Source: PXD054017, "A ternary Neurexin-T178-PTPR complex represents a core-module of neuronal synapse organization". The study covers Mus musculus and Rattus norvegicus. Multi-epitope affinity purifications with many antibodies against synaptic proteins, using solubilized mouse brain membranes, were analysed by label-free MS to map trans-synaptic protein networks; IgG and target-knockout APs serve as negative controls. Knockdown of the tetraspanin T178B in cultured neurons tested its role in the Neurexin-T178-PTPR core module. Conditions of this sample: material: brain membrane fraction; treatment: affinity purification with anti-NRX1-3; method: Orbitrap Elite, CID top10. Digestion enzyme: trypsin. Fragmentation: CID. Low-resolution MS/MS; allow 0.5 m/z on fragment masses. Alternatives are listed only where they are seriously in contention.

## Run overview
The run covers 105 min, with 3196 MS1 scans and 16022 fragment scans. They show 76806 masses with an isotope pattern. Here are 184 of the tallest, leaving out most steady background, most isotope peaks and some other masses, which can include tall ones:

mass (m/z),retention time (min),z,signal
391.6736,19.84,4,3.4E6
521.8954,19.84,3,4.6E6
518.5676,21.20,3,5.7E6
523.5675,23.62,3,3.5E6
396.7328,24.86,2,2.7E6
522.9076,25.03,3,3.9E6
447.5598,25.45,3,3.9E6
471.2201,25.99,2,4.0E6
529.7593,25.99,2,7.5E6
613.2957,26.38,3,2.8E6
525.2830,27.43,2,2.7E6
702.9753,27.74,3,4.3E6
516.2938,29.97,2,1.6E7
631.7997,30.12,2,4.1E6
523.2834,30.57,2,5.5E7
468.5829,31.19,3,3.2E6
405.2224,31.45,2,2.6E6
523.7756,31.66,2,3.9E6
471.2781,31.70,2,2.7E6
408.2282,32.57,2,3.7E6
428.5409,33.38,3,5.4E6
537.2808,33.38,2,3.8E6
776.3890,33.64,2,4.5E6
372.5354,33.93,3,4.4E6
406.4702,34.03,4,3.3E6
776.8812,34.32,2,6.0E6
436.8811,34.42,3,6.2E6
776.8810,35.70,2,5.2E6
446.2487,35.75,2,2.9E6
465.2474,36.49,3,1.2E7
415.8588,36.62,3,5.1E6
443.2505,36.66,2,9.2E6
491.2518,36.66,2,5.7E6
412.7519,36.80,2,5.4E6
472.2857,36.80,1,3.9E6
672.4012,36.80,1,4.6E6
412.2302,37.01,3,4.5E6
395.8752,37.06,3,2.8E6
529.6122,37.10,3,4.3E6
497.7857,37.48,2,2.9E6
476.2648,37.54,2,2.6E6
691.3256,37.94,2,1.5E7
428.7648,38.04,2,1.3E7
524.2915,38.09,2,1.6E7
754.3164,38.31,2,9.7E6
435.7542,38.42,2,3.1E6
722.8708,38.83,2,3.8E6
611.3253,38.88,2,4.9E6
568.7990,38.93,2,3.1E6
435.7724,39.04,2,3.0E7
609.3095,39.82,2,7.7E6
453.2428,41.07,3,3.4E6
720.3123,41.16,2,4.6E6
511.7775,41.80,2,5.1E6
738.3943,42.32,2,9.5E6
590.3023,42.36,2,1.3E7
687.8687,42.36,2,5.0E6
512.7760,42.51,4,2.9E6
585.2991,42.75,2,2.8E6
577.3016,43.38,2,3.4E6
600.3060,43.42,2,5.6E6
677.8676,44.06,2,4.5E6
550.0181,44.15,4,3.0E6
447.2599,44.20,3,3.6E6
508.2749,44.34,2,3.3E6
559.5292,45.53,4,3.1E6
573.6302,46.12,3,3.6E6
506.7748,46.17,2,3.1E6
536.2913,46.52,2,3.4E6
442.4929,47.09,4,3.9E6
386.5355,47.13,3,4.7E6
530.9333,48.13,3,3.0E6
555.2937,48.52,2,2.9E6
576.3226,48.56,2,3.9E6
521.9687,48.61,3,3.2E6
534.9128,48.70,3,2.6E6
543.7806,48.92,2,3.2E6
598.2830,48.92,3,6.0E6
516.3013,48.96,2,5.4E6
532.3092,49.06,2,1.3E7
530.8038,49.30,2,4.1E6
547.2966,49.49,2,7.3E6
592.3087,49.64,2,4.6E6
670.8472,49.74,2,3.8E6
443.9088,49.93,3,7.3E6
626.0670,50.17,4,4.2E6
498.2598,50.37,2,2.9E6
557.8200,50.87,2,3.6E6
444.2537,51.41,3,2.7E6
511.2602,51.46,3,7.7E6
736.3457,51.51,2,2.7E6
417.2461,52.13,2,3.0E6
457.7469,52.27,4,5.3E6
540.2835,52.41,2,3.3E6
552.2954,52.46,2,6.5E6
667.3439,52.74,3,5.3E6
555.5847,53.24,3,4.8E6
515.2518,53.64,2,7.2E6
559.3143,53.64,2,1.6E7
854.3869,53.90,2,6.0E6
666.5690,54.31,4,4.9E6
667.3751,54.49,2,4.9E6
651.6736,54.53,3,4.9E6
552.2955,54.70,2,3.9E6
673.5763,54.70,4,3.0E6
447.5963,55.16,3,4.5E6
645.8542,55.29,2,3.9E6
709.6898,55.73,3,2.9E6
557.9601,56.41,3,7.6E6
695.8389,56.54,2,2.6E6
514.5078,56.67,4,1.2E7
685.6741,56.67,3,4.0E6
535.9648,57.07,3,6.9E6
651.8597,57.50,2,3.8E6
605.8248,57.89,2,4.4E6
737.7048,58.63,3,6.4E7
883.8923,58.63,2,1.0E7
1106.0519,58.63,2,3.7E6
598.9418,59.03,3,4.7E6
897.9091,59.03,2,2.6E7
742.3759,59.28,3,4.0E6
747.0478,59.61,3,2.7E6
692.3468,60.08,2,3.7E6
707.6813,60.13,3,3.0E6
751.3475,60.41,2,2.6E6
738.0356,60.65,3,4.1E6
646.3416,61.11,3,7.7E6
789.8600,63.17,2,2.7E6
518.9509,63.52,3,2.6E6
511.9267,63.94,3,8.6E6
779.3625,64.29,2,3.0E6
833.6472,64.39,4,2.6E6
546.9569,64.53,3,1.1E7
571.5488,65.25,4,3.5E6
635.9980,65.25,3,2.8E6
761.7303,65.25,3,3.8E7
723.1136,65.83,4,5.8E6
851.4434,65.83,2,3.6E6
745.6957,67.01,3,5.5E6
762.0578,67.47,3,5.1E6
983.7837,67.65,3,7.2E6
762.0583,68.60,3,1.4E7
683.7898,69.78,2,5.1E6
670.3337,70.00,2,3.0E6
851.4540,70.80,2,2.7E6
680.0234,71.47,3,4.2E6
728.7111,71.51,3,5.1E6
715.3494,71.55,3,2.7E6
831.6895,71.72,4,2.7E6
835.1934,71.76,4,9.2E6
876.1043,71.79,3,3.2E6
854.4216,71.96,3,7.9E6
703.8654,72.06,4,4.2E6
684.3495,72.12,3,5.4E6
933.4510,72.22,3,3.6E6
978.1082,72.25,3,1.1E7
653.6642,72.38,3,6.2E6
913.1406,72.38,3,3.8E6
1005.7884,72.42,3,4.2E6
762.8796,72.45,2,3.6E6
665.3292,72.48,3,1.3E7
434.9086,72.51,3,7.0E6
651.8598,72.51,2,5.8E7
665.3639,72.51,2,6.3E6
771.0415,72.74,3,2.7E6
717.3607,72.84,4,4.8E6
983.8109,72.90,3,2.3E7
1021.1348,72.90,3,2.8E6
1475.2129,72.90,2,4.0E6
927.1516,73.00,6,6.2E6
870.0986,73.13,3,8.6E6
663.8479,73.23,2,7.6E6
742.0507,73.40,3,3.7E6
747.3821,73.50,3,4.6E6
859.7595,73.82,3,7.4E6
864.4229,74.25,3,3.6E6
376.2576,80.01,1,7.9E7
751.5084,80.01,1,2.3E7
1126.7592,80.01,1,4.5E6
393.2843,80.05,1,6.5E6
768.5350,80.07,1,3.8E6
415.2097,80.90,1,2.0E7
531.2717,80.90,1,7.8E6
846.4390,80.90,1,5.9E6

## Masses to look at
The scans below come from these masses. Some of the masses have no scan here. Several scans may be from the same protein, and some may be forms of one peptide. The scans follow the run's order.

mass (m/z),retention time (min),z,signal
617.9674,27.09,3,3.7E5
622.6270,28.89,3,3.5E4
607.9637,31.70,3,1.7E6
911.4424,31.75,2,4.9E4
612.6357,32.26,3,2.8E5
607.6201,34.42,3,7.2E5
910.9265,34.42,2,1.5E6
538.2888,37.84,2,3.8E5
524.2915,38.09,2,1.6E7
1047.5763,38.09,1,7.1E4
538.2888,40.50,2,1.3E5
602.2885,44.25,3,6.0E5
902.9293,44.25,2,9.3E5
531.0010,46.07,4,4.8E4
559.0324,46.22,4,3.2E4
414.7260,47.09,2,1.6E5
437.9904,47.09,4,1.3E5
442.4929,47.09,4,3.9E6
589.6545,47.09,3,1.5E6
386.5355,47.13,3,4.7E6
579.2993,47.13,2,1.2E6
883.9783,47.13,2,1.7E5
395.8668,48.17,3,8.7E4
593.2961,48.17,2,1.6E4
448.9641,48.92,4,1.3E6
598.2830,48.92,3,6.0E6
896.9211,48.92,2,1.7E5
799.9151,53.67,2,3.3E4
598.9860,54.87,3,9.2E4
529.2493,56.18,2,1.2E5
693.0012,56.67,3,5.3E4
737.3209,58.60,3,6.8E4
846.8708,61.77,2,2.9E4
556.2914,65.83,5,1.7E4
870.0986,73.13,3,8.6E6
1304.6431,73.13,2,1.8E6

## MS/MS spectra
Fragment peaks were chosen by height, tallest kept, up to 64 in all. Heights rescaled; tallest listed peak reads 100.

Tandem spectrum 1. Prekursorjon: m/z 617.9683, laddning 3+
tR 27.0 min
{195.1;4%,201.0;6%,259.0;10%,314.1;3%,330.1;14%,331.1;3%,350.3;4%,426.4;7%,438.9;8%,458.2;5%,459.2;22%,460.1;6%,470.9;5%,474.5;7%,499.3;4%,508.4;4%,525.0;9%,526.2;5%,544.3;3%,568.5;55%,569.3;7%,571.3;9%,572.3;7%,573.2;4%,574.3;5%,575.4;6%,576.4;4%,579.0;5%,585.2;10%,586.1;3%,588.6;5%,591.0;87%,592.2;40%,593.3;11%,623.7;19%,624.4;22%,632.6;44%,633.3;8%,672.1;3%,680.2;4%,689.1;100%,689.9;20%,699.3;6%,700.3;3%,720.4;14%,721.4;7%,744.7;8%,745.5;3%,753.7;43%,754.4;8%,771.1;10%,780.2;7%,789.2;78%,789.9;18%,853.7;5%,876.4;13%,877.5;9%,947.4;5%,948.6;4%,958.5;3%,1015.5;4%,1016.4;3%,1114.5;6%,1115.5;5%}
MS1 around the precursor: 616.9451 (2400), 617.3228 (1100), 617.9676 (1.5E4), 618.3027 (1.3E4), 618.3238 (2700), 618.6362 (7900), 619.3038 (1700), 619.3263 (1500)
Ion assignments: b2-17 at 259.0 | b3-17 at 330.1 | y8^2 at 438.9 | b4-18 at 458.2 | b4-17 at 459.2 | b4-17 M+1 at 460.1 | y9^2 at 474.5 | y10^2 at 525.0 | y11^2 at 568.5 | b5-18 at 571.3 | y5-18 at 574.3 | y12-18^2 or y12-17^2 at 623.7 | y12^2 at 632.6 | y13^2 at 689.1 | b6-18 at 699.3 | y6 at 720.4 | y6 M+1 at 721.4 | y14^2 at 753.7 | y15^2 at 789.2 | y8 at 876.4 | y8 M+1 at 877.5 | y9 at 947.4 | y9 M+1 at 948.6 | b11-18 at 1114.5
Best match: QM[Oxidation]AEIQSTAGVKPSC[Carbamidomethyl]SK[Methyl]
Confidence: uncertain

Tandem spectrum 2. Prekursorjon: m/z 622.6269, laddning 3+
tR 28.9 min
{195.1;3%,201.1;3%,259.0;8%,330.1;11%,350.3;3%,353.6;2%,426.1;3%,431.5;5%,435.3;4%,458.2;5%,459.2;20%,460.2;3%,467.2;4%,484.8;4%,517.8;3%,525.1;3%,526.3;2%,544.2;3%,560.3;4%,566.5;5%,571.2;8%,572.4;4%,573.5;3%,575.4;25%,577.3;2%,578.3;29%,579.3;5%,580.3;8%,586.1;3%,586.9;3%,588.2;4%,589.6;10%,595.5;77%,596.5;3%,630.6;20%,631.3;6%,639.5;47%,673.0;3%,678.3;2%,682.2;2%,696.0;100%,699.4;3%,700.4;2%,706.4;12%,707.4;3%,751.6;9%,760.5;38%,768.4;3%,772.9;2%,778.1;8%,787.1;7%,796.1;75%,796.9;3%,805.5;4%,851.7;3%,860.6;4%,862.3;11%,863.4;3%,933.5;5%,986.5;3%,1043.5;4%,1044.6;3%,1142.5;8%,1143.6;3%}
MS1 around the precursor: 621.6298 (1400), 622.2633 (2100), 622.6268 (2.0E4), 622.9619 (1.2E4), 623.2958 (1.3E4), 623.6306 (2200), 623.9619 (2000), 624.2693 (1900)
Ion assignments: b2-17 at 259.0 | b3-17 at 330.1 | b4-17 at 459.2 | b4-17 M+1 at 460.2 | y10^2 at 517.8 | y5-18 at 560.3 | b5-18 at 571.2 | y11^2 at 575.4 | y5 at 578.3 | y5 M+1 at 579.3 | b5 at 589.6 | y12-18^2 or y12-17^2 at 630.6 | y12^2 at 639.5 | y13^2 at 696.0 | b6-18 at 699.4 | y6 at 706.4 | y6 M+1 at 707.4 | y14-18^2 at 751.6 | y14^2 at 760.5 | y15^2 at 796.1 | y7 at 805.5 | y8 at 862.3 | y8 M+1 at 863.4 | b10-18 at 1043.5 | b10-18 M+1 at 1044.6 | b11-18 at 1142.5 | b11-18 M+1 at 1143.6
Best match: QM[Oxidation]AEIQS[Formyl]TAGVKPSC[Carbamidomethyl]SK
Confidence: favoured
Close rivals: QM[Oxidation]AEIQST[Formyl]AGVKPSC[Carbamidomethyl]SK (outside chance)

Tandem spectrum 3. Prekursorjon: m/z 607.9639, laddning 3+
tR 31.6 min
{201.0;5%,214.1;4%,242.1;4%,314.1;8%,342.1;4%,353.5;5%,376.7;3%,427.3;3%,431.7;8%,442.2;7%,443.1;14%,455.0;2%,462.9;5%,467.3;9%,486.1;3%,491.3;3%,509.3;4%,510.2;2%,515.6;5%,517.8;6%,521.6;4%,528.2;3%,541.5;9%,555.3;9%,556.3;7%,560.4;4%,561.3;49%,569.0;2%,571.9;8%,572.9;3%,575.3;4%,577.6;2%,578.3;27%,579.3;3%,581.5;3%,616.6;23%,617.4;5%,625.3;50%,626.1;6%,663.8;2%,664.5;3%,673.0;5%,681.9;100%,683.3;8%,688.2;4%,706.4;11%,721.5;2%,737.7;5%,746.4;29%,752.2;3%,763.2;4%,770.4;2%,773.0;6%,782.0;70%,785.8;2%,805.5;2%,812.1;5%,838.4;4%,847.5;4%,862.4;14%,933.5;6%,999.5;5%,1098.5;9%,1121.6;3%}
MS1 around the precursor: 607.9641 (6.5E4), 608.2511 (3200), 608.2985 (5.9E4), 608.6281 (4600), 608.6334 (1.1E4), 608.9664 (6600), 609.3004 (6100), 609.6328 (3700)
Ion assignments: b2-18 at 242.1 | b3-17 at 314.1 | y8^2 at 431.7 | b4-18 at 442.2 | b4-17 at 443.1 | y9^2 at 467.3 | y10^2 at 517.8 | b5-18 at 555.3 | y11^2 at 561.3 | y5 at 578.3 | y5 M+1 at 579.3 | y12-18^2 or y12-17^2 at 616.6 | y12^2 at 625.3 | y13^2 at 681.9 | y6 at 706.4 | y14^2 at 746.4 | b7-18 at 770.4 | y15^2 at 782.0 | y7 at 805.5 | y16^2 at 847.5 | y8 at 862.4 | y9 at 933.5 | b11-18 at 1098.5 | y11 at 1121.6
Best match: QMAEIQSTAGVKPSC[Carbamidomethyl]SK
Confidence: secure

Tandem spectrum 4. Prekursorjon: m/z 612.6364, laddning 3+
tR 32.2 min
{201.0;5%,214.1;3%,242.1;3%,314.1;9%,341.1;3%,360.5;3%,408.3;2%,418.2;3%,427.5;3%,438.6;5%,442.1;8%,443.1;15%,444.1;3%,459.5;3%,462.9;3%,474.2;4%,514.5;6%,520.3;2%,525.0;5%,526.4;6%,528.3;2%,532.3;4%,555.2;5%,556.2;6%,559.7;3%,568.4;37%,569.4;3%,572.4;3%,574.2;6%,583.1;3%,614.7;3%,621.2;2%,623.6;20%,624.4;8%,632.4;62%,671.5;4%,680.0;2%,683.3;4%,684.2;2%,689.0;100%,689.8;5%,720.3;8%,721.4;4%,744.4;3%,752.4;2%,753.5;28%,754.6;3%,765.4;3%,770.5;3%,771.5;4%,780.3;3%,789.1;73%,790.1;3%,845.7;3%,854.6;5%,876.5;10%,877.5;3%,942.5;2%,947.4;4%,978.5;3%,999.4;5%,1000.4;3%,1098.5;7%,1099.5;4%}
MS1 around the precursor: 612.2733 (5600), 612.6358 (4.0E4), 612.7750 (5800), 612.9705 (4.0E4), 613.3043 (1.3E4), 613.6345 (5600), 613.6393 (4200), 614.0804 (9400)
Compared with scan 3, this peptide measures about 14.02 Da heavier. Shifted by that mass, divided by the ion's charge: scan 3's y6 to 720.3, y8 to 876.5, y9 to 947.4, y9^2 to 474.2, y10^2 to 525.0.
Ion assignments: b2-18 at 242.1 | b3-17 at 314.1 | y3 at 408.3 | b4-17 at 443.1 | b4-17 M+1 at 444.1 | y9^2 at 474.2 | y10^2 at 525.0 | y11^2 at 568.4 | y5-18 at 574.2 | y12^2 at 632.4 | b6-18 at 683.3 | y13^2 at 689.0 | y6 at 720.3 | y6 M+1 at 721.4 | y14^2 at 753.5 | y15^2 at 789.1 | y16^2 at 854.6 | y8 at 876.5 | y8 M+1 at 877.5 | y9 at 947.4
Best match: QMAEIQSTAGVKPSC[Propionamide]SK
Confidence: favoured

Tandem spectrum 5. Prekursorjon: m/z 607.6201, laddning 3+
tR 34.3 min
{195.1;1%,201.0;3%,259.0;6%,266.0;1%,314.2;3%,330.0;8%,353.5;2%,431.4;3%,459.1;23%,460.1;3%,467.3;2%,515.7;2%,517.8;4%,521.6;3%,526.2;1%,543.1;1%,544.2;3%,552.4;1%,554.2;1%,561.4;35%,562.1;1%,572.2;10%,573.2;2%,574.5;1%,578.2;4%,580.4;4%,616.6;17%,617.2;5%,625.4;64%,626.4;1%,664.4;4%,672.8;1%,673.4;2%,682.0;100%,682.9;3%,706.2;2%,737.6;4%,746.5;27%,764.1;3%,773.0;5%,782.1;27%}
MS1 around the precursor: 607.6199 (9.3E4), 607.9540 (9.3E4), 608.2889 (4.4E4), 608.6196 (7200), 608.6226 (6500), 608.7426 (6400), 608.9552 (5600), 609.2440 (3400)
Relative to scan 3, the neutral mass is about 1.03 Da lighter. Shared peaks include scan 3's y5, y10^2, y11^2, y12^2, y13^2, y14^2 and y15^2.
Ion assignments: b2 at 259.0 | b3 at 330.0 | b4 at 459.1 | b4 M+1 at 460.1 | y10^2 at 517.8 | a5 at 544.2 | y11^2 at 561.4 | b5 at 572.2 | b5 M+1 at 573.2 | y5 at 578.2 | y12-18^2 or y12-17^2 at 616.6 | y12^2 at 625.4 | y13^2 at 682.0 | y14^2 at 746.5 | y15^2 at 782.1
Best match: [Gln->pyro-Glu]-QM[Oxidation]AEIQSTAGVKPSC[Carbamidomethyl]SK
Confidence: secure

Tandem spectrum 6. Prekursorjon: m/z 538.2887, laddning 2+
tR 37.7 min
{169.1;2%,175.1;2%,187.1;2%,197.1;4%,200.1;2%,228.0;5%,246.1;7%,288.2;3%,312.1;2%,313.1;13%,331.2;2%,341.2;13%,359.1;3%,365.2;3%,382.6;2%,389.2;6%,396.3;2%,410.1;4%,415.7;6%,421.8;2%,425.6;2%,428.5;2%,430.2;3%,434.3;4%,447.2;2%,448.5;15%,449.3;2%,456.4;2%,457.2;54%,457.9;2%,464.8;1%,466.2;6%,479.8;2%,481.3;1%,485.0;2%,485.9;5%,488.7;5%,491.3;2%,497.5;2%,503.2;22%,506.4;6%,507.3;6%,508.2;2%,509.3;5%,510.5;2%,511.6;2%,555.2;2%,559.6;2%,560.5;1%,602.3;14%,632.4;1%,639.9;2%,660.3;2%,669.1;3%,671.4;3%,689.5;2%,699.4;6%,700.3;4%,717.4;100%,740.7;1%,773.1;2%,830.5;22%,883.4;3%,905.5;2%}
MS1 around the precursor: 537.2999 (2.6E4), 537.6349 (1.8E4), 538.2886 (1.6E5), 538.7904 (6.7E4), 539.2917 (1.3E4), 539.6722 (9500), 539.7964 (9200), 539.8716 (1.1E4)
Ion assignments: b3-18 at 228.0 | b3 at 246.1 | y2 at 288.2 | a4 at 331.2 | b4-18 at 341.2 | b4 at 359.1 | y3 at 389.2 | y7^2 at 415.7 | y8-18^2 or b5-17 at 457.2 | y8^2 at 466.2 | y4 at 503.2 | y5 at 602.3 | y6-18 at 699.4 | y6 at 717.4 | y7 at 830.5 | b9-18 at 883.4
Best match: SGTIS[Formyl]VNTLR
Confidence: probable

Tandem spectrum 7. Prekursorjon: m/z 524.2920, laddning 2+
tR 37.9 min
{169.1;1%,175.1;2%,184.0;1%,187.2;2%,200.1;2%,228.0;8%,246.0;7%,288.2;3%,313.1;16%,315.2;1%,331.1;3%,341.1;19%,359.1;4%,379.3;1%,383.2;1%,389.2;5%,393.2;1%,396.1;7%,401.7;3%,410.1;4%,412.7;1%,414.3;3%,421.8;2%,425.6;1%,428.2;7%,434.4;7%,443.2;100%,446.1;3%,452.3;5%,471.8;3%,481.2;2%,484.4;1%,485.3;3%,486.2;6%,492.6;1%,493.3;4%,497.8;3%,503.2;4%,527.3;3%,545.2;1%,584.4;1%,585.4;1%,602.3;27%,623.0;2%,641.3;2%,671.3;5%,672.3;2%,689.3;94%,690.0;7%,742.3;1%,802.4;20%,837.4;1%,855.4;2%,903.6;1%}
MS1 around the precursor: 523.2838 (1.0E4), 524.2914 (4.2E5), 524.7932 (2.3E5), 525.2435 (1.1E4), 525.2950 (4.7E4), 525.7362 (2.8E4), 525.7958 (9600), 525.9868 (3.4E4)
Against scan 6, this peptide measures about 27.99 Da lighter. Recurring here: that scan's b3, b4, y2, y3, y4 and y5. Moved by the same mass, divided by the ion's charge: scan 6's y6 to 689.3, y7 to 802.4, y7^2 to 401.7, y8^2 to 452.3.
Ion assignments: b3-18 at 228.0 | b3 at 246.0 | y2 at 288.2 | a4 at 331.1 | b4-18 at 341.1 | b4 at 359.1 | y3 at 389.2 | y7^2 at 401.7 | b5-18 at 428.2 | y8-18^2 at 443.2 | b5 at 446.1 | y8^2 at 452.3 | y4-18 at 485.3 | y4-17 at 486.2 | y4 at 503.2 | b6-18 at 527.3 | b6 at 545.2 | y5 at 602.3 | y6-18 at 671.3 | y6 at 689.3 | y7 at 802.4
Best match: SGTISVNTLR
Confidence: secure

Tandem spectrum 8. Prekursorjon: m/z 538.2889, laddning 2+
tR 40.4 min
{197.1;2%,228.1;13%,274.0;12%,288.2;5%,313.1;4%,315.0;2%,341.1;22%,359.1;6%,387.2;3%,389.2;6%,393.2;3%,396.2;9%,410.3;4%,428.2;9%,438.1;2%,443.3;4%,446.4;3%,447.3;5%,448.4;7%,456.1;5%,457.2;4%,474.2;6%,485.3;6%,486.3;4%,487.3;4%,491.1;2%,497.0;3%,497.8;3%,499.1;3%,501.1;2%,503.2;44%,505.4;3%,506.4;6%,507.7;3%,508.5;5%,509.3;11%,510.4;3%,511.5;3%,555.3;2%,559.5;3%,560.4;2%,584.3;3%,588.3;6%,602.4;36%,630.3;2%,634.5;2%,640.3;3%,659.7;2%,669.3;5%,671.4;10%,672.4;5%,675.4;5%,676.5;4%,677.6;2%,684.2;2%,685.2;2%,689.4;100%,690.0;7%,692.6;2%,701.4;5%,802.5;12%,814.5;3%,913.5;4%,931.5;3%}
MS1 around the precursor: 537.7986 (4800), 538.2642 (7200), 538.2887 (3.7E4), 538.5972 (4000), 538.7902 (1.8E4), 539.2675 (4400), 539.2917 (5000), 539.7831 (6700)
Ion assignments: b3 at 274.0 | y2 at 288.2 | a4 at 359.1 | b4 at 387.2 | y3 at 389.2 | b5 at 474.2 | y4-18 at 485.3 | y4 at 503.2 | b6-18 at 555.3 | y5-18 at 584.3 | y5 at 602.4 | b7-18 at 669.3 | y6-18 at 671.4 | y6 at 689.4 | y7 at 802.5
Best match: [Formyl]-SGTISVNTLR
Confidence: uncertain
Close rivals: SGT[Formyl]ISVNTLR (outside chance); S[Formyl]GTISVNTLR (outside chance)

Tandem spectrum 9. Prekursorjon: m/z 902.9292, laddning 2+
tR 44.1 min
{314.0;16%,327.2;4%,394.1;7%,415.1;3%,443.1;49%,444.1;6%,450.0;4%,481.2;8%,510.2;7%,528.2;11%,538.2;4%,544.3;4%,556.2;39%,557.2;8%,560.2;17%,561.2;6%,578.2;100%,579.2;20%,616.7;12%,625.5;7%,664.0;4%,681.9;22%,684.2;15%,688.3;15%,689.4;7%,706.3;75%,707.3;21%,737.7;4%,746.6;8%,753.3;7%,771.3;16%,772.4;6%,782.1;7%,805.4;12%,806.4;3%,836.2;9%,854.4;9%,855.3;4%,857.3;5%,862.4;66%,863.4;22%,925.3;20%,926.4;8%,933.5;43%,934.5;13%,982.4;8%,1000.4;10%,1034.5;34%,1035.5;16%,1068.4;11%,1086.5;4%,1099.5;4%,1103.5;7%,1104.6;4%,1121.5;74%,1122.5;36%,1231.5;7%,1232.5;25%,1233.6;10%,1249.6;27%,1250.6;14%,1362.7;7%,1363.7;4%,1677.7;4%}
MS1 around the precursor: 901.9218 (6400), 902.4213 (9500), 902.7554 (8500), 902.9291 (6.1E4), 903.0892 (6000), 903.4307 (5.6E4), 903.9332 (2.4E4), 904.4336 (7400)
Compared with scan 5, this peptide measures about 15.99 Da lighter. The peaks in common include scan 5's y5, y12^2, y13^2, y14^2 and y15^2. Shifted by that mass: that scan's b3 to 314.0, b4 to 443.1, b5 to 556.2.
Ion assignments: b3 at 314.0 | y3 at 394.1 | a4 at 415.1 | b4 at 443.1 | b4 M+1 at 444.1 | y4 at 481.2 | a5 at 528.2 | b5-18 at 538.2 | b5 at 556.2 | b5 M+1 at 557.2 | y5-18 at 560.2 | y5 at 578.2 | y5 M+1 at 579.2 | y12^2 at 625.5 | y13^2 at 681.9 | b6 at 684.2 | y6-18 at 688.3 | y6-18 M+1 at 689.4 | y6 at 706.3 | y6 M+1 at 707.3 | y14^2 at 746.6 | b7-18 at 753.3 | b7 at 771.3 | b7 M+1 at 772.4 | y15^2 at 782.1 | y7 at 805.4 | y7 M+1 at 806.4 | b8-18 at 854.4 | y8 at 862.4 | y8 M+1 at 863.4 | b9-18 at 925.3 | y9 at 933.5 | y9 M+1 at 934.5 | b10-18 at 982.4 | b10 at 1000.4 | y10 at 1034.5 | y10 M+1 at 1035.5 | b11 at 1099.5 | y11-18 at 1103.5 | y11 at 1121.5 | y11 M+1 at 1122.5 | y12-18 at 1231.5 | y12-17 at 1232.5 | y12-17 M+1 at 1233.6 | y12 at 1249.6 | y12 M+1 at 1250.6 | y13 at 1362.7 | y13 M+1 at 1363.7
Best match: [Gln->pyro-Glu]-QMAEIQSTAGVKPSC[Carbamidomethyl]SK
Confidence: secure

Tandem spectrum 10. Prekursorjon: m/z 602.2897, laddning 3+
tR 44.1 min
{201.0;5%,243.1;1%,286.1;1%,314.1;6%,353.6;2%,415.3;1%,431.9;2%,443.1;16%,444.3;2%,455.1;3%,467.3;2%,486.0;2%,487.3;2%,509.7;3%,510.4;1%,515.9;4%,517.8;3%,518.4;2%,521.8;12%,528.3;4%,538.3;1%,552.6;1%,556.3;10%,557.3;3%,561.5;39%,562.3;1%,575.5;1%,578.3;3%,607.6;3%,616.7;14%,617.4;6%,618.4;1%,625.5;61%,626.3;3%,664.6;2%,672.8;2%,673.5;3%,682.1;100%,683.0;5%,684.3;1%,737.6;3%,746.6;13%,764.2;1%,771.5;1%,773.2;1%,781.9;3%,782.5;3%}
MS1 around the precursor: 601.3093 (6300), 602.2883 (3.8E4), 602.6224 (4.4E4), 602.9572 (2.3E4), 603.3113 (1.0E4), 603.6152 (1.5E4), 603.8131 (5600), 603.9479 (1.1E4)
The same neutral mass as scan 9, at another charge and at about the same time. The peaks in common include that scan's b3, b4, b5, y5, y12^2, y13^2, y14^2 and y15^2.
Ion assignments: b3 at 314.1 | b4 at 443.1 | b4 M+1 at 444.3 | y9^2 at 467.3 | y10^2 at 517.8 | y15^3 at 521.8 | b5 at 556.3 | b5 M+1 at 557.3 | y11^2 at 561.5 | y5 at 578.3 | y12-18^2 or y12-17^2 at 616.7 | y12^2 at 625.5 | y13^2 at 682.1 | y14^2 at 746.6 | y15^2 at 781.9
Best match: [Gln->pyro-Glu]-QMAEIQSTAGVKPSC[Carbamidomethyl]SK
Confidence: secure

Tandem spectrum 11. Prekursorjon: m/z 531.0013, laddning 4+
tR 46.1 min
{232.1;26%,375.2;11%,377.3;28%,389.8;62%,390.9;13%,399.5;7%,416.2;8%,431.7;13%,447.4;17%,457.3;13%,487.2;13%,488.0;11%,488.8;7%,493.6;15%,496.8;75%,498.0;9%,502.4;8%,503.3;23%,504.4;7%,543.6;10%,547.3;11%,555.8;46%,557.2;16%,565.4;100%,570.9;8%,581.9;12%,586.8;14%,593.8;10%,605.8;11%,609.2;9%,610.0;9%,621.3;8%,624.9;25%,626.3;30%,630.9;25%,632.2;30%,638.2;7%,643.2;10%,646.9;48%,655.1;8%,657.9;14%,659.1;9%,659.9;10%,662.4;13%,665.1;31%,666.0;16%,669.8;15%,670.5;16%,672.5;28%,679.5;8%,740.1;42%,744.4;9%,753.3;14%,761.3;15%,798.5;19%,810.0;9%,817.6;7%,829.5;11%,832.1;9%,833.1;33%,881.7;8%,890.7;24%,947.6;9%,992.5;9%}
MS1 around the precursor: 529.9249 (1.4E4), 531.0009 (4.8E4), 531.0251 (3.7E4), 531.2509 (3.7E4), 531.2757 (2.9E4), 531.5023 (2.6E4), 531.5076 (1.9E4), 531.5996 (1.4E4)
Ion assignments: y2 at 232.1 | y6^2 at 389.8 | y10^3 at 431.7 | y7^2 at 447.4 | b4 at 457.3 | y8^2 or b8^2 at 496.8 | y4 at 503.3 | y4 M+1 at 504.4 | y13^3 at 555.8 | y9^2 or b9^2 at 565.4 | y15^3 at 632.2 | b6 at 643.2 | y10^2 at 646.9 | y16^3 at 665.1 | b11^2 at 672.5 | y11^2 at 740.1 | y6-17 at 761.3 | b13^2 at 810.0 | b7 at 829.5 | y13^2 at 833.1 | y14^2 at 890.7 | y15^2 at 947.6 | y8 or b8 at 992.5
Best match: KVNDGEWYHVDFQRDGR
Confidence: secure

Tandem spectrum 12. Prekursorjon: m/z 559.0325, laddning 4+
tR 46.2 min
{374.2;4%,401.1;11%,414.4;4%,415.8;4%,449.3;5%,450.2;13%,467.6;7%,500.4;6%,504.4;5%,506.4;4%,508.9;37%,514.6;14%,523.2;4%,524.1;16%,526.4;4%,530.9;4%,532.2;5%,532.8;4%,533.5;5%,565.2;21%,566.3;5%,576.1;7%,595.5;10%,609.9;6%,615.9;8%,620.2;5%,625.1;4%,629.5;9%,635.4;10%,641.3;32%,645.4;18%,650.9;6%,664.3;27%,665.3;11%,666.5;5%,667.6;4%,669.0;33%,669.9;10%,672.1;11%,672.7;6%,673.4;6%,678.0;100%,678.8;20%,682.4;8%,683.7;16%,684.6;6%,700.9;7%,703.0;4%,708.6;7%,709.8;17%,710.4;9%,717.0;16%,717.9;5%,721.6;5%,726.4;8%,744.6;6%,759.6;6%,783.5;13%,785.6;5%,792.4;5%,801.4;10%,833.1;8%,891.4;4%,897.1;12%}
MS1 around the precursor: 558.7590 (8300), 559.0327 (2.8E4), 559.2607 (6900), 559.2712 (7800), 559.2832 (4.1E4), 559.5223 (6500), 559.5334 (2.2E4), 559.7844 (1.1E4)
Ion assignments: y3 at 450.2 | b13^3 at 524.1 | y4 at 565.2 | y4 M+1 at 566.3 | b15^3 at 595.5 | b11^2 at 635.4 | y15^3 at 641.3 | y5 at 664.3 | y5 M+1 at 665.3 | y10^2 at 669.0 | y16^3 at 683.7 | b12^2 at 717.0 | y11^2 at 726.4 | y12^2 at 783.5 | y6 at 801.4 | y14^2 at 897.1
Best match: ALQKKVNDGEWYHVDFQR
Confidence: secure

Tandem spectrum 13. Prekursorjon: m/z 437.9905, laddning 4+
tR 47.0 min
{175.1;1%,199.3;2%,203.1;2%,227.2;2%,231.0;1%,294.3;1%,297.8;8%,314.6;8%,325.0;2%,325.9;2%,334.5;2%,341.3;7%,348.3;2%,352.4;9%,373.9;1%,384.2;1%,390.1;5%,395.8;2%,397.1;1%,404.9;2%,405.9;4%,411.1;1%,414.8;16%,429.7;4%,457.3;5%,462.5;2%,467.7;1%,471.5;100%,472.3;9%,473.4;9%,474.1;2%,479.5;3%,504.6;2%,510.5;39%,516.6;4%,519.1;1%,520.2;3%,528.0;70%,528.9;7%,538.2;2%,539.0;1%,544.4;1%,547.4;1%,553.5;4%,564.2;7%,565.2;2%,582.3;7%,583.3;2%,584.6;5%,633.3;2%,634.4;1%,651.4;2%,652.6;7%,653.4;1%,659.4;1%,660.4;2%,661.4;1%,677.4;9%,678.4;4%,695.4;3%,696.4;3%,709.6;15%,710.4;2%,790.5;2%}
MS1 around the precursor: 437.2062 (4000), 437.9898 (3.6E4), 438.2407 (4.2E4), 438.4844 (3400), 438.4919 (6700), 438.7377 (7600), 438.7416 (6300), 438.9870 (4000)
Ion assignments: y5^2 at 297.8 | y6^2 at 341.3 | y9^3 at 352.4 | y7^2 at 414.8 | y4 at 457.3 | y8^2 at 471.5 | y14-18^3 at 510.5 | y9^2 at 528.0 | b6-18 at 564.2 | b6-18 M+1 at 565.2 | b6 at 582.3 | b6 M+1 at 583.3 | y10^2 at 584.6 | b7-18 at 677.4 | b7 at 695.4 | y13-18^2 at 709.6
Best match: TTE[Dehydrated]PNGLILFSHGKPR
Confidence: uncertain
Close rivals: T[Dehydrated]TEPNGLILFSHGKPR (outside chance); TT[Dehydrated]EPNGLILFSHGKPR (outside chance)

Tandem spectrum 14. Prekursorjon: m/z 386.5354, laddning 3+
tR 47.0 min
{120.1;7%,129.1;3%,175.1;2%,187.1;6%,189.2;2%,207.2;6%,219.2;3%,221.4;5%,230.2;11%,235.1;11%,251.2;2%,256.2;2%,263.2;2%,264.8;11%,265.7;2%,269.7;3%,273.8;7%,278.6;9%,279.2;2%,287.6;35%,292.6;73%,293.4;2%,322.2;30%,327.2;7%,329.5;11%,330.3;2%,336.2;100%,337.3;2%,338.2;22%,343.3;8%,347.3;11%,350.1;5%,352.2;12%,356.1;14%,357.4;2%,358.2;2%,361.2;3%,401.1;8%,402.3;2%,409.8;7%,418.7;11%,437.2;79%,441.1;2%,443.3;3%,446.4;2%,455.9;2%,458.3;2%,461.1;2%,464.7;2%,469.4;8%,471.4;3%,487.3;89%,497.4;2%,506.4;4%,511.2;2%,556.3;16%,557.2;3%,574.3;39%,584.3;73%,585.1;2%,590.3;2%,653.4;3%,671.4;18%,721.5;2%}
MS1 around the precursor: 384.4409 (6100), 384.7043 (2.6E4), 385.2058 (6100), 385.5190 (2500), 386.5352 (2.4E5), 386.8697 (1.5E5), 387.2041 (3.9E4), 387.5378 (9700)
Ion assignments: immonium F at 120.1 | y1 at 175.1 | b2 at 230.2 | b5-18^2 at 235.1 | b6-18^2 at 278.6 | b6^2 at 287.6 | y4^2 at 292.6 | y2 at 322.2 | y5^2 at 336.2 | b7-18^2 at 352.2 | b4-18 at 356.1 | b7^2 at 361.2 | b8^2 at 418.7 | y3 at 437.2 | b5 at 487.3 | b6-18 at 556.3 | b6-18 M+1 at 557.2 | b6 at 574.3 | y4 at 584.3 | y4 M+1 at 585.1 | y5 at 671.4 | b7 at 721.5
Best match: KTGSISFDFR
Confidence: secure

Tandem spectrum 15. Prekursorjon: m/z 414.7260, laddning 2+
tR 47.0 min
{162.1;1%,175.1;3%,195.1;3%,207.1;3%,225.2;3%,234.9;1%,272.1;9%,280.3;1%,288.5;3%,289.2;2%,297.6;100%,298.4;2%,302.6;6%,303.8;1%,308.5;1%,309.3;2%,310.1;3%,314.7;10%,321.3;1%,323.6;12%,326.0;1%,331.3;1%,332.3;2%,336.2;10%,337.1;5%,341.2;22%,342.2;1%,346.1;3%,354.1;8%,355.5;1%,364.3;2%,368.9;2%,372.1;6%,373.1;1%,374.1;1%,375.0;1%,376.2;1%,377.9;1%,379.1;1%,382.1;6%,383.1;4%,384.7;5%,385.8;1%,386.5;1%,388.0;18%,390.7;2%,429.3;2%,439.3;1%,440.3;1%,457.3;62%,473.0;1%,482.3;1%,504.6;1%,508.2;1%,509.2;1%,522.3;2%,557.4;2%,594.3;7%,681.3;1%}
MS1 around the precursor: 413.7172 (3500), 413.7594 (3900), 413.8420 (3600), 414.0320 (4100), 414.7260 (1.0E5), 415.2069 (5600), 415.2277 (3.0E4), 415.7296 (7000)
Ion assignments: y1 at 175.1 | a2 at 207.1 | y2 at 272.1 | y5^2 at 297.6 | y6^2 at 341.2 | b3-18 at 354.1 | b3 at 372.1 | b3 M+1 at 373.1 | y4 at 457.3 | y5 at 594.3
Best match: FSHGKPR
Confidence: secure

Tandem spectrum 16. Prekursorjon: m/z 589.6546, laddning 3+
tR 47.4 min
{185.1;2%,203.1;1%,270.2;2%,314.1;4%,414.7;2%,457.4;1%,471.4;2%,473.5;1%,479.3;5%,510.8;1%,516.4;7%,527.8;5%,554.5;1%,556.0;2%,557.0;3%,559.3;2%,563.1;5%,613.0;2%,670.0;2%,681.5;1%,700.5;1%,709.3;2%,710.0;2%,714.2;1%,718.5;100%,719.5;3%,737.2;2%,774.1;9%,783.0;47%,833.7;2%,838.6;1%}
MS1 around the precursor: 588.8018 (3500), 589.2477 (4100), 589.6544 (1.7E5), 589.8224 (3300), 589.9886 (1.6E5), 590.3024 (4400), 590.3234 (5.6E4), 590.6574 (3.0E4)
Ion assignments: b3-18 at 314.1 | y13^3 at 479.3 | y9^2 at 527.8 | y11^2 at 613.0 | y13^2 at 718.5 | y14-18^2 at 774.1 | y14^2 at 783.0
Best match: TTEPNGLILFSHGKPR
Confidence: secure

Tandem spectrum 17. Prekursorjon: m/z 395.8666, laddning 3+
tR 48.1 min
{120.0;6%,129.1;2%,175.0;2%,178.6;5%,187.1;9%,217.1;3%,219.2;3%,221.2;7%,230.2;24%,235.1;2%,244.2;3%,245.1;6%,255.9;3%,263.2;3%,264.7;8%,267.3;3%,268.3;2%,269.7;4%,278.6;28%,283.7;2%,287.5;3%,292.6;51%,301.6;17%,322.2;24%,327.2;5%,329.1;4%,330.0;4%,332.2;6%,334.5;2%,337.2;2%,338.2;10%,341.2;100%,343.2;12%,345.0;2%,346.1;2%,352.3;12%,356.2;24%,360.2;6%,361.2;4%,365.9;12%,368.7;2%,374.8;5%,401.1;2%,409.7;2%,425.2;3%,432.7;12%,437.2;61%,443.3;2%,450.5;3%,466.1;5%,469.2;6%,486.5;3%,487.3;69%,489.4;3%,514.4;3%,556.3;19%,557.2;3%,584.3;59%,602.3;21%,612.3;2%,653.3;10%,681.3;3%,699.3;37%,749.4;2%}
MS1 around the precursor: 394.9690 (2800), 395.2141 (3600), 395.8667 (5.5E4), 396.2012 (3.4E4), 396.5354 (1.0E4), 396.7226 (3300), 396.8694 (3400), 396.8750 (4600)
Compared with scan 14, this peptide measures about 27.99 Da heavier. Recurring here: scan 14's b2, b5, y1, y2, y3 and y4. Shifted by that mass, divided by the ion's charge: that scan's b6 to 602.3, b6^2 to 301.6, b7 to 749.4, b8^2 to 432.7, y5 to 699.3.
Ion assignments: immonium F at 120.0 | y1 at 175.0 | b2 at 230.2 | b5^2 at 244.2 | y4^2 or b6-18^2 at 292.6 | b6^2 at 301.6 | y2 at 322.2 | y5-18^2 at 341.2 | b4-18 at 356.2 | b8^2 at 432.7 | y3 at 437.2 | b5-18 at 469.2 | b5 at 487.3 | y4 at 584.3 | b6 at 602.3 | y5-18 at 681.3 | y5 at 699.3 | b7 at 749.4
Best match: KTGSIS[Formyl]FDFR
Confidence: probable

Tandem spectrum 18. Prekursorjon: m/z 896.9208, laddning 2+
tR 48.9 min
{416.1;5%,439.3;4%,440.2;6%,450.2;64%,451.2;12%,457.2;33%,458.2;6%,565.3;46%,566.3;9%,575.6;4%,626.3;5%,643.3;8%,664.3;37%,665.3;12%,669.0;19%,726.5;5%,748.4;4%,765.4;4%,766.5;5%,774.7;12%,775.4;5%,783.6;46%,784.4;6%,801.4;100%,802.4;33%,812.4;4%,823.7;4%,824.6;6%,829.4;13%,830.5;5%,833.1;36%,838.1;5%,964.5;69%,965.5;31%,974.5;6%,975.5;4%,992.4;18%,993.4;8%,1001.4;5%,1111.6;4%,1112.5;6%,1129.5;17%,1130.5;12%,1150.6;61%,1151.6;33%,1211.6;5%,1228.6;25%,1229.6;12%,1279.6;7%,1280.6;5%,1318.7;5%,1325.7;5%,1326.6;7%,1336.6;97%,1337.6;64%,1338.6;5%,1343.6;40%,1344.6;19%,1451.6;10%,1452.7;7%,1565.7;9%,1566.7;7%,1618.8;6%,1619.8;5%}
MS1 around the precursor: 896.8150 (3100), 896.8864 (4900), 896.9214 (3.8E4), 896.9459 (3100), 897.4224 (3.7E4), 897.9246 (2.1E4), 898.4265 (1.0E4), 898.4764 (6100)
Compared with scan 11, this peptide measures about 328.15 Da lighter. Shared peaks include that scan's b4, b6 and b7. Moved by the same mass, divided by the ion's charge: that scan's y13^2 to 669.0 (y10^2 here), y14^2 to 726.5 (y11^2 here), y15^2 to 783.6 (y12^2 here).
Ion assignments: b4-18 at 439.3 | b4-17 at 440.2 | y3 at 450.2 | y3 M+1 at 451.2 | b4 at 457.2 | b4 M+1 at 458.2 | y4 at 565.3 | y4 M+1 at 566.3 | b6-17 at 626.3 | b6 at 643.3 | y5 at 664.3 | y5 M+1 at 665.3 | y10^2 at 669.0 | y11^2 at 726.5 | y12^2 at 783.6 | y6 at 801.4 | y6 M+1 at 802.4 | b7-17 at 812.4 | b7 at 829.4 | b7 M+1 at 830.5 | y13^2 at 833.1 | y7 at 964.5 | y7 M+1 at 965.5 | b8-18 at 974.5 | b8 at 992.4 | b8 M+1 at 993.4 | b9-18 at 1111.6 | b9-17 at 1112.5 | b9 at 1129.5 | b9 M+1 at 1130.5 | y8 at 1150.6 | y8 M+1 at 1151.6 | b10-17 at 1211.6 | b10 at 1228.6 | b10 M+1 at 1229.6 | y9 at 1279.6 | y9 M+1 at 1280.6 | y10-18 at 1318.7 | b11-18 at 1325.7 | b11-17 at 1326.6 | y10 at 1336.6 | y10 M+1 at 1337.6 | b11 at 1343.6 | b11 M+1 at 1344.6 | y11 at 1451.6 | y11 M+1 at 1452.7 | y12 at 1565.7 | y12 M+1 at 1566.7 | b13 at 1618.8 | b13 M+1 at 1619.8
Best match: KVNDGEWYHVDFQR
Confidence: secure

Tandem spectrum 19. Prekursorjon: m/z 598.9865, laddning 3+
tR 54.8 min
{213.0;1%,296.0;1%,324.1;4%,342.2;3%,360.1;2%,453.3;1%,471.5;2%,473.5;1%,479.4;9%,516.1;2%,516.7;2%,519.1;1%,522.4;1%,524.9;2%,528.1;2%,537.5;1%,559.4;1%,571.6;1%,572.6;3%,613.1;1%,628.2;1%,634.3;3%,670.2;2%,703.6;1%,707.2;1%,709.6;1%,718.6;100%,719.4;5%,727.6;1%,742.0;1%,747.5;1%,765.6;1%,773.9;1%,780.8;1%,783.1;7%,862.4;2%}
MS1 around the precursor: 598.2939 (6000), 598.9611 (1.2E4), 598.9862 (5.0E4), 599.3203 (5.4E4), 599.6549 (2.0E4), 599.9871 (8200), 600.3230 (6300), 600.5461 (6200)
Ion assignments: b3-18 at 342.2 | y13^3 at 479.4 | y13^2 at 718.6 | y14^2 at 783.1
Best match: [Formyl]-TTEPNGLILFSHGKPR
Confidence: outside chance
Close rivals: TT[Formyl]EPNGLILFSHGKPR (outside chance); T[Formyl]TEPNGLILFSHGKPR (outside chance)

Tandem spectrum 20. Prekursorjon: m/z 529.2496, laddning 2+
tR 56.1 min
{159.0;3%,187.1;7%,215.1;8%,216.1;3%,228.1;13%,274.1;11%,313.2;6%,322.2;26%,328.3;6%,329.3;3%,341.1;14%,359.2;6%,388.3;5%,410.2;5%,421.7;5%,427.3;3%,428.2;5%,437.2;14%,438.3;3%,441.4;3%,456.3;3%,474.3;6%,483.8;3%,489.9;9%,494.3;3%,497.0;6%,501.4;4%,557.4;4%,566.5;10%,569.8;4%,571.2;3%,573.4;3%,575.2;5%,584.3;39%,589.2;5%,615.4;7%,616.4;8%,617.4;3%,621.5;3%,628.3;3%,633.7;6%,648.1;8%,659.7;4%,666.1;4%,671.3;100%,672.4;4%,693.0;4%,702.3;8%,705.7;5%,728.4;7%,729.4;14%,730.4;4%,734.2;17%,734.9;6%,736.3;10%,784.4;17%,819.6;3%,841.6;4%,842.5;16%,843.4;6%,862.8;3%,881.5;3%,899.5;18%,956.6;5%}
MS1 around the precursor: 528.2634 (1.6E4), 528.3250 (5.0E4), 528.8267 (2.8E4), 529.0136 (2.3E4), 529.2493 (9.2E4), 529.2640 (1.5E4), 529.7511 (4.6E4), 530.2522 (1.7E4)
Against scan 17, this peptide measures about 128.09 Da lighter. Shared peaks include that scan's y2, y3 and y4. Moved by the same mass: that scan's b6 to 474.3 (b5 here).
Ion assignments: b2 at 159.0 | b3 at 274.1 | y2 at 322.2 | a4 at 359.2 | y3 at 437.2 | y3 M+1 at 438.3 | b5 at 474.3 | y4 at 584.3 | y5 at 671.3 | y5 M+1 at 672.4 | b7 at 736.3 | y6 at 784.4 | y7 at 899.5
Best match: TGS[Formyl]ISFDFR
Confidence: probable

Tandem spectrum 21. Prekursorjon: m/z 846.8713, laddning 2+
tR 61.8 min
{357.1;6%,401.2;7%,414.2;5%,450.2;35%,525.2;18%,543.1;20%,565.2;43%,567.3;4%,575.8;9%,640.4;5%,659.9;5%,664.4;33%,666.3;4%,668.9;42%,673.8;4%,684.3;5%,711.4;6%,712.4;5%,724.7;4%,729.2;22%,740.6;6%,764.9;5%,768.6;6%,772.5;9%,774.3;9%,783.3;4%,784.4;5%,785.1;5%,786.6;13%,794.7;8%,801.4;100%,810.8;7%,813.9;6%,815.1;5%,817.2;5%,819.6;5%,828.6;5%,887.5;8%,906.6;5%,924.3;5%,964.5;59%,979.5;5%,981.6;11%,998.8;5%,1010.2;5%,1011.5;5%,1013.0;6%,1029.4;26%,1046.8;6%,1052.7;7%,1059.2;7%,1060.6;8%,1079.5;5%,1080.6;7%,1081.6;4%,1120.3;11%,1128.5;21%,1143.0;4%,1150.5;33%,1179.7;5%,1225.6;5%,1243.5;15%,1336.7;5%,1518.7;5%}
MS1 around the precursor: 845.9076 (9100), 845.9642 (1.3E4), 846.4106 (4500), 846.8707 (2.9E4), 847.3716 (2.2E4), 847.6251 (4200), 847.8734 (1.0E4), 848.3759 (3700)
Relative to scan 18, the neutral mass is about 100.10 Da lighter. Shared peaks include scan 18's y3, y4, y5, y6, y7, y8, y10 and y10^2. Moved by the same mass: scan 18's b4 to 357.1 (b3 here), b6 to 543.1 (b5 here), b7 to 729.2 (b6 here), b9 to 1029.4 (b8 here), b10 to 1128.5 (b9 here).
Ion assignments: b3 at 357.1 | y6^2 at 401.2 | b4 at 414.2 | y3 at 450.2 | b5-18 at 525.2 | b5 at 543.1 | y4 at 565.2 | y8^2 at 575.8 | y9^2 at 640.4 | y5 at 664.4 | y10^2 at 668.9 | b6-18 at 711.4 | b6 at 729.2 | y12-18^2 at 774.3 | y6-17 at 784.4 | y6 at 801.4 | y7 at 964.5 | b8 at 1029.4 | b9 at 1128.5 | y8 at 1150.5 | b10-18 at 1225.6 | b10 at 1243.5 | y10 at 1336.7 | b12 at 1518.7
Best match: [Formyl]-VNDGEWYHVDFQR
Confidence: probable

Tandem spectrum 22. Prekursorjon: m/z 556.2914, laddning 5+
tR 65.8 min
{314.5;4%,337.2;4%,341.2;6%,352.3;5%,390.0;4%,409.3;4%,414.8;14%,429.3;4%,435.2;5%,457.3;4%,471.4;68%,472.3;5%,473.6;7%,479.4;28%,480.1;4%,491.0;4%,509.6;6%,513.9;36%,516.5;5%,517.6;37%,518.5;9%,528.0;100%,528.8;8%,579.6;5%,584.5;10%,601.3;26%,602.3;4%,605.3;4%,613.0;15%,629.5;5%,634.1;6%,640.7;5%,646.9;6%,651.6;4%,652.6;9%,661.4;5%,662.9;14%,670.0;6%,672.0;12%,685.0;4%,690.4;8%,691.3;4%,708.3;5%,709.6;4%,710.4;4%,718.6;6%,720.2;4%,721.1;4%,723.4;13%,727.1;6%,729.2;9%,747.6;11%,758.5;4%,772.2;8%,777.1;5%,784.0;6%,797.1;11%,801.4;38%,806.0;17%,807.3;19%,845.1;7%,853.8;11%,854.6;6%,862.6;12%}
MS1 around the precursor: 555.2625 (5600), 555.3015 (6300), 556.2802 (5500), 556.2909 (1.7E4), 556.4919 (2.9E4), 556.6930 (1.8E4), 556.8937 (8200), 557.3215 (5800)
Against scan 16, the neutral mass is about 1010.48 Da heavier. The peaks in common include scan 16's y9^2, y11^2 and y13^3.
Ion assignments: y7^2 at 414.8 | y4 at 457.3 | y8^2 at 471.4 | y13^3 at 479.4 | y9^2 at 528.0 | y10^2 at 584.5 | y11^2 at 613.0 | b12-18^2 at 662.9 | b12^2 at 672.0 | b7 at 708.3 | y19^3 at 729.2 | b15-18^2 at 797.1 | b15^2 at 806.0 | y21^3 at 807.3 | b16^2 at 862.6
Best match: TGSISFDFRTTEPNGLILFSHGKPR
Confidence: secure

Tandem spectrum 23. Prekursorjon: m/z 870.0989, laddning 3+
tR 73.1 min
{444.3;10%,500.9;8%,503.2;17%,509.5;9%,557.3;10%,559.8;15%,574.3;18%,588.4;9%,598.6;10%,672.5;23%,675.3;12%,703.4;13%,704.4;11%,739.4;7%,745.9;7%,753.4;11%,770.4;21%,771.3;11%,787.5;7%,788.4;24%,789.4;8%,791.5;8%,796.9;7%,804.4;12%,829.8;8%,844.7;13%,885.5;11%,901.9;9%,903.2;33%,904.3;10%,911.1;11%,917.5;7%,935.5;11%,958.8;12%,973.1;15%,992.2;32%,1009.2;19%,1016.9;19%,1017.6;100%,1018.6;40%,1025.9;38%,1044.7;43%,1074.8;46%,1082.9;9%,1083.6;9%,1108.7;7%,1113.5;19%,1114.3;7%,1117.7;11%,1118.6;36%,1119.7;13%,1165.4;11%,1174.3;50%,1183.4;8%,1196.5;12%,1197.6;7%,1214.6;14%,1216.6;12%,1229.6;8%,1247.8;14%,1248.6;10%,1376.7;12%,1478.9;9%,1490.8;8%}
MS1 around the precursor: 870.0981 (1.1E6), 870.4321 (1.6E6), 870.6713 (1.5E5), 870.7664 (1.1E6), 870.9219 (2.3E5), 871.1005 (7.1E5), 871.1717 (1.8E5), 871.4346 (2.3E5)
Ion assignments: y4 at 444.3 | b4 at 503.2 | y9^2 at 509.5 | b5 at 574.3 | b12-18^2 at 672.5 | b6 at 675.3 | y13-18^2 at 739.4 | b13^2 at 745.9 | b7-18 at 770.4 | b7-18 M+1 at 771.3 | b14-18^2 at 787.5 | b7 at 788.4 | b7 M+1 at 789.4 | y7 at 791.5 | y15-18^2 or b15^2 at 844.7 | b8-18 at 885.5 | y16^2 at 911.1 | y18-18^2 at 1009.2 | y9 at 1017.6 | y9 M+1 at 1018.6 | y19-18^2 at 1044.7 | b19^2 at 1082.9 | b10 at 1113.5 | b20-18^2 at 1117.7 | y10 at 1118.6 | y10 M+1 at 1119.7 | b21-18^2 at 1174.3 | b21^2 at 1183.4 | b11 at 1214.6 | y11-18 at 1229.6 | y11 at 1247.8 | y11 M+1 at 1248.6 | y12-18 at 1376.7 | b13 at 1490.8
Best match: C[Carbamidomethyl]ENVATLDPITFETPESFISLPK
Confidence: secure

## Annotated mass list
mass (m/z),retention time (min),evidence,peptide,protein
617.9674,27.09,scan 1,QM[Oxidation]AEIQSTAGVKPSC[Carbamidomethyl]SK[Methyl] (only a guess),"Nrxn1, if the peptide is right"
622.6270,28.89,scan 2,QM[Oxidation]AEIQS[Formyl]TAGVKPSC[Carbamidomethyl]SK (site uncertain),Nrxn1
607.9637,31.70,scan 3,QMAEIQSTAGVKPSC[Carbamidomethyl]SK,Nrxn1
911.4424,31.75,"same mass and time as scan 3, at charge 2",QMAEIQSTAGVKPSC[Carbamidomethyl]SK,Nrxn1
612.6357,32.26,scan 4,QMAEIQSTAGVKPSC[Propionamide]SK (uncertain),"Nrxn1, if the peptide is right"
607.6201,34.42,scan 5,[Gln->pyro-Glu]-QM[Oxidation]AEIQSTAGVKPSC[Carbamidomethyl]SK,Nrxn1
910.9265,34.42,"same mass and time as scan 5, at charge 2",[Gln->pyro-Glu]-QM[Oxidation]AEIQSTAGVKPSC[Carbamidomethyl]SK,Nrxn1
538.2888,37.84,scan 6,SGTIS[Formyl]VNTLR,Nrxn1
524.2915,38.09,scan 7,SGTISVNTLR,Nrxn1
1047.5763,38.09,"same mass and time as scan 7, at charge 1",SGTISVNTLR,Nrxn1
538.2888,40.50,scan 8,[Formyl]-SGTISVNTLR (site uncertain),Nrxn1
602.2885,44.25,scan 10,[Gln->pyro-Glu]-QMAEIQSTAGVKPSC[Carbamidomethyl]SK,Nrxn1
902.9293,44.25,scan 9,[Gln->pyro-Glu]-QMAEIQSTAGVKPSC[Carbamidomethyl]SK,Nrxn1
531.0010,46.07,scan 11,KVNDGEWYHVDFQRDGR,Nrxn1
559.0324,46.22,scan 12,ALQKKVNDGEWYHVDFQR,Nrxn1
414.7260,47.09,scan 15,FSHGKPR,Nrxn1
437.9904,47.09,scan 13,TTE[Dehydrated]PNGLILFSHGKPR (uncertain),"Nrxn1, if the peptide is right"
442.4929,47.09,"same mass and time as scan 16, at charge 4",TTEPNGLILFSHGKPR,Nrxn1
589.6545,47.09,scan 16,TTEPNGLILFSHGKPR,Nrxn1
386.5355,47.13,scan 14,KTGSISFDFR,Nrxn1
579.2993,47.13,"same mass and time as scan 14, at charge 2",KTGSISFDFR,Nrxn1
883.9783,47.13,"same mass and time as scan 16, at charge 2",TTEPNGLILFSHGKPR,Nrxn1
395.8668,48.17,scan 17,KTGSIS[Formyl]FDFR,Nrxn1
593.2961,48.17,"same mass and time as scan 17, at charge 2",KTGSIS[Formyl]FDFR,Nrxn1
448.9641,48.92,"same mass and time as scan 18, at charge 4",KVNDGEWYHVDFQR,Nrxn1
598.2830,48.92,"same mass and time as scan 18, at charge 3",KVNDGEWYHVDFQR,Nrxn1
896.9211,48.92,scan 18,KVNDGEWYHVDFQR,Nrxn1
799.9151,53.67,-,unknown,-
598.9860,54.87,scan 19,[Formyl]-TTEPNGLILFSHGKPR (only a guess),"Nrxn1, if the peptide is right"
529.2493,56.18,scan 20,TGS[Formyl]ISFDFR,Nrxn1
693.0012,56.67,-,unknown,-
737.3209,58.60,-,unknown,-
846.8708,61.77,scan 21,[Formyl]-VNDGEWYHVDFQR,Nrxn1
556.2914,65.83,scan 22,TGSISFDFRTTEPNGLILFSHGKPR,Nrxn1
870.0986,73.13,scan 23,C[Carbamidomethyl]ENVATLDPITFETPESFISLPK,Nrxn1
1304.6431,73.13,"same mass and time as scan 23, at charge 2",C[Carbamidomethyl]ENVATLDPITFETPESFISLPK,Nrxn1

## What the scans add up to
- Scans 2, 3, 5, 6, 7, 8, 9, 10, 11, 12, 14, 15, 16, 17, 18, 20, 21, 22 and 23: 12 peptides of Neurexin-1 (Nrxn1, Q9CS84). These scans cover residues 480-502, 507-532, 572-602 and 665-681 of its 1514 residues. Scans 1, 4, 13 and 19 may belong here too.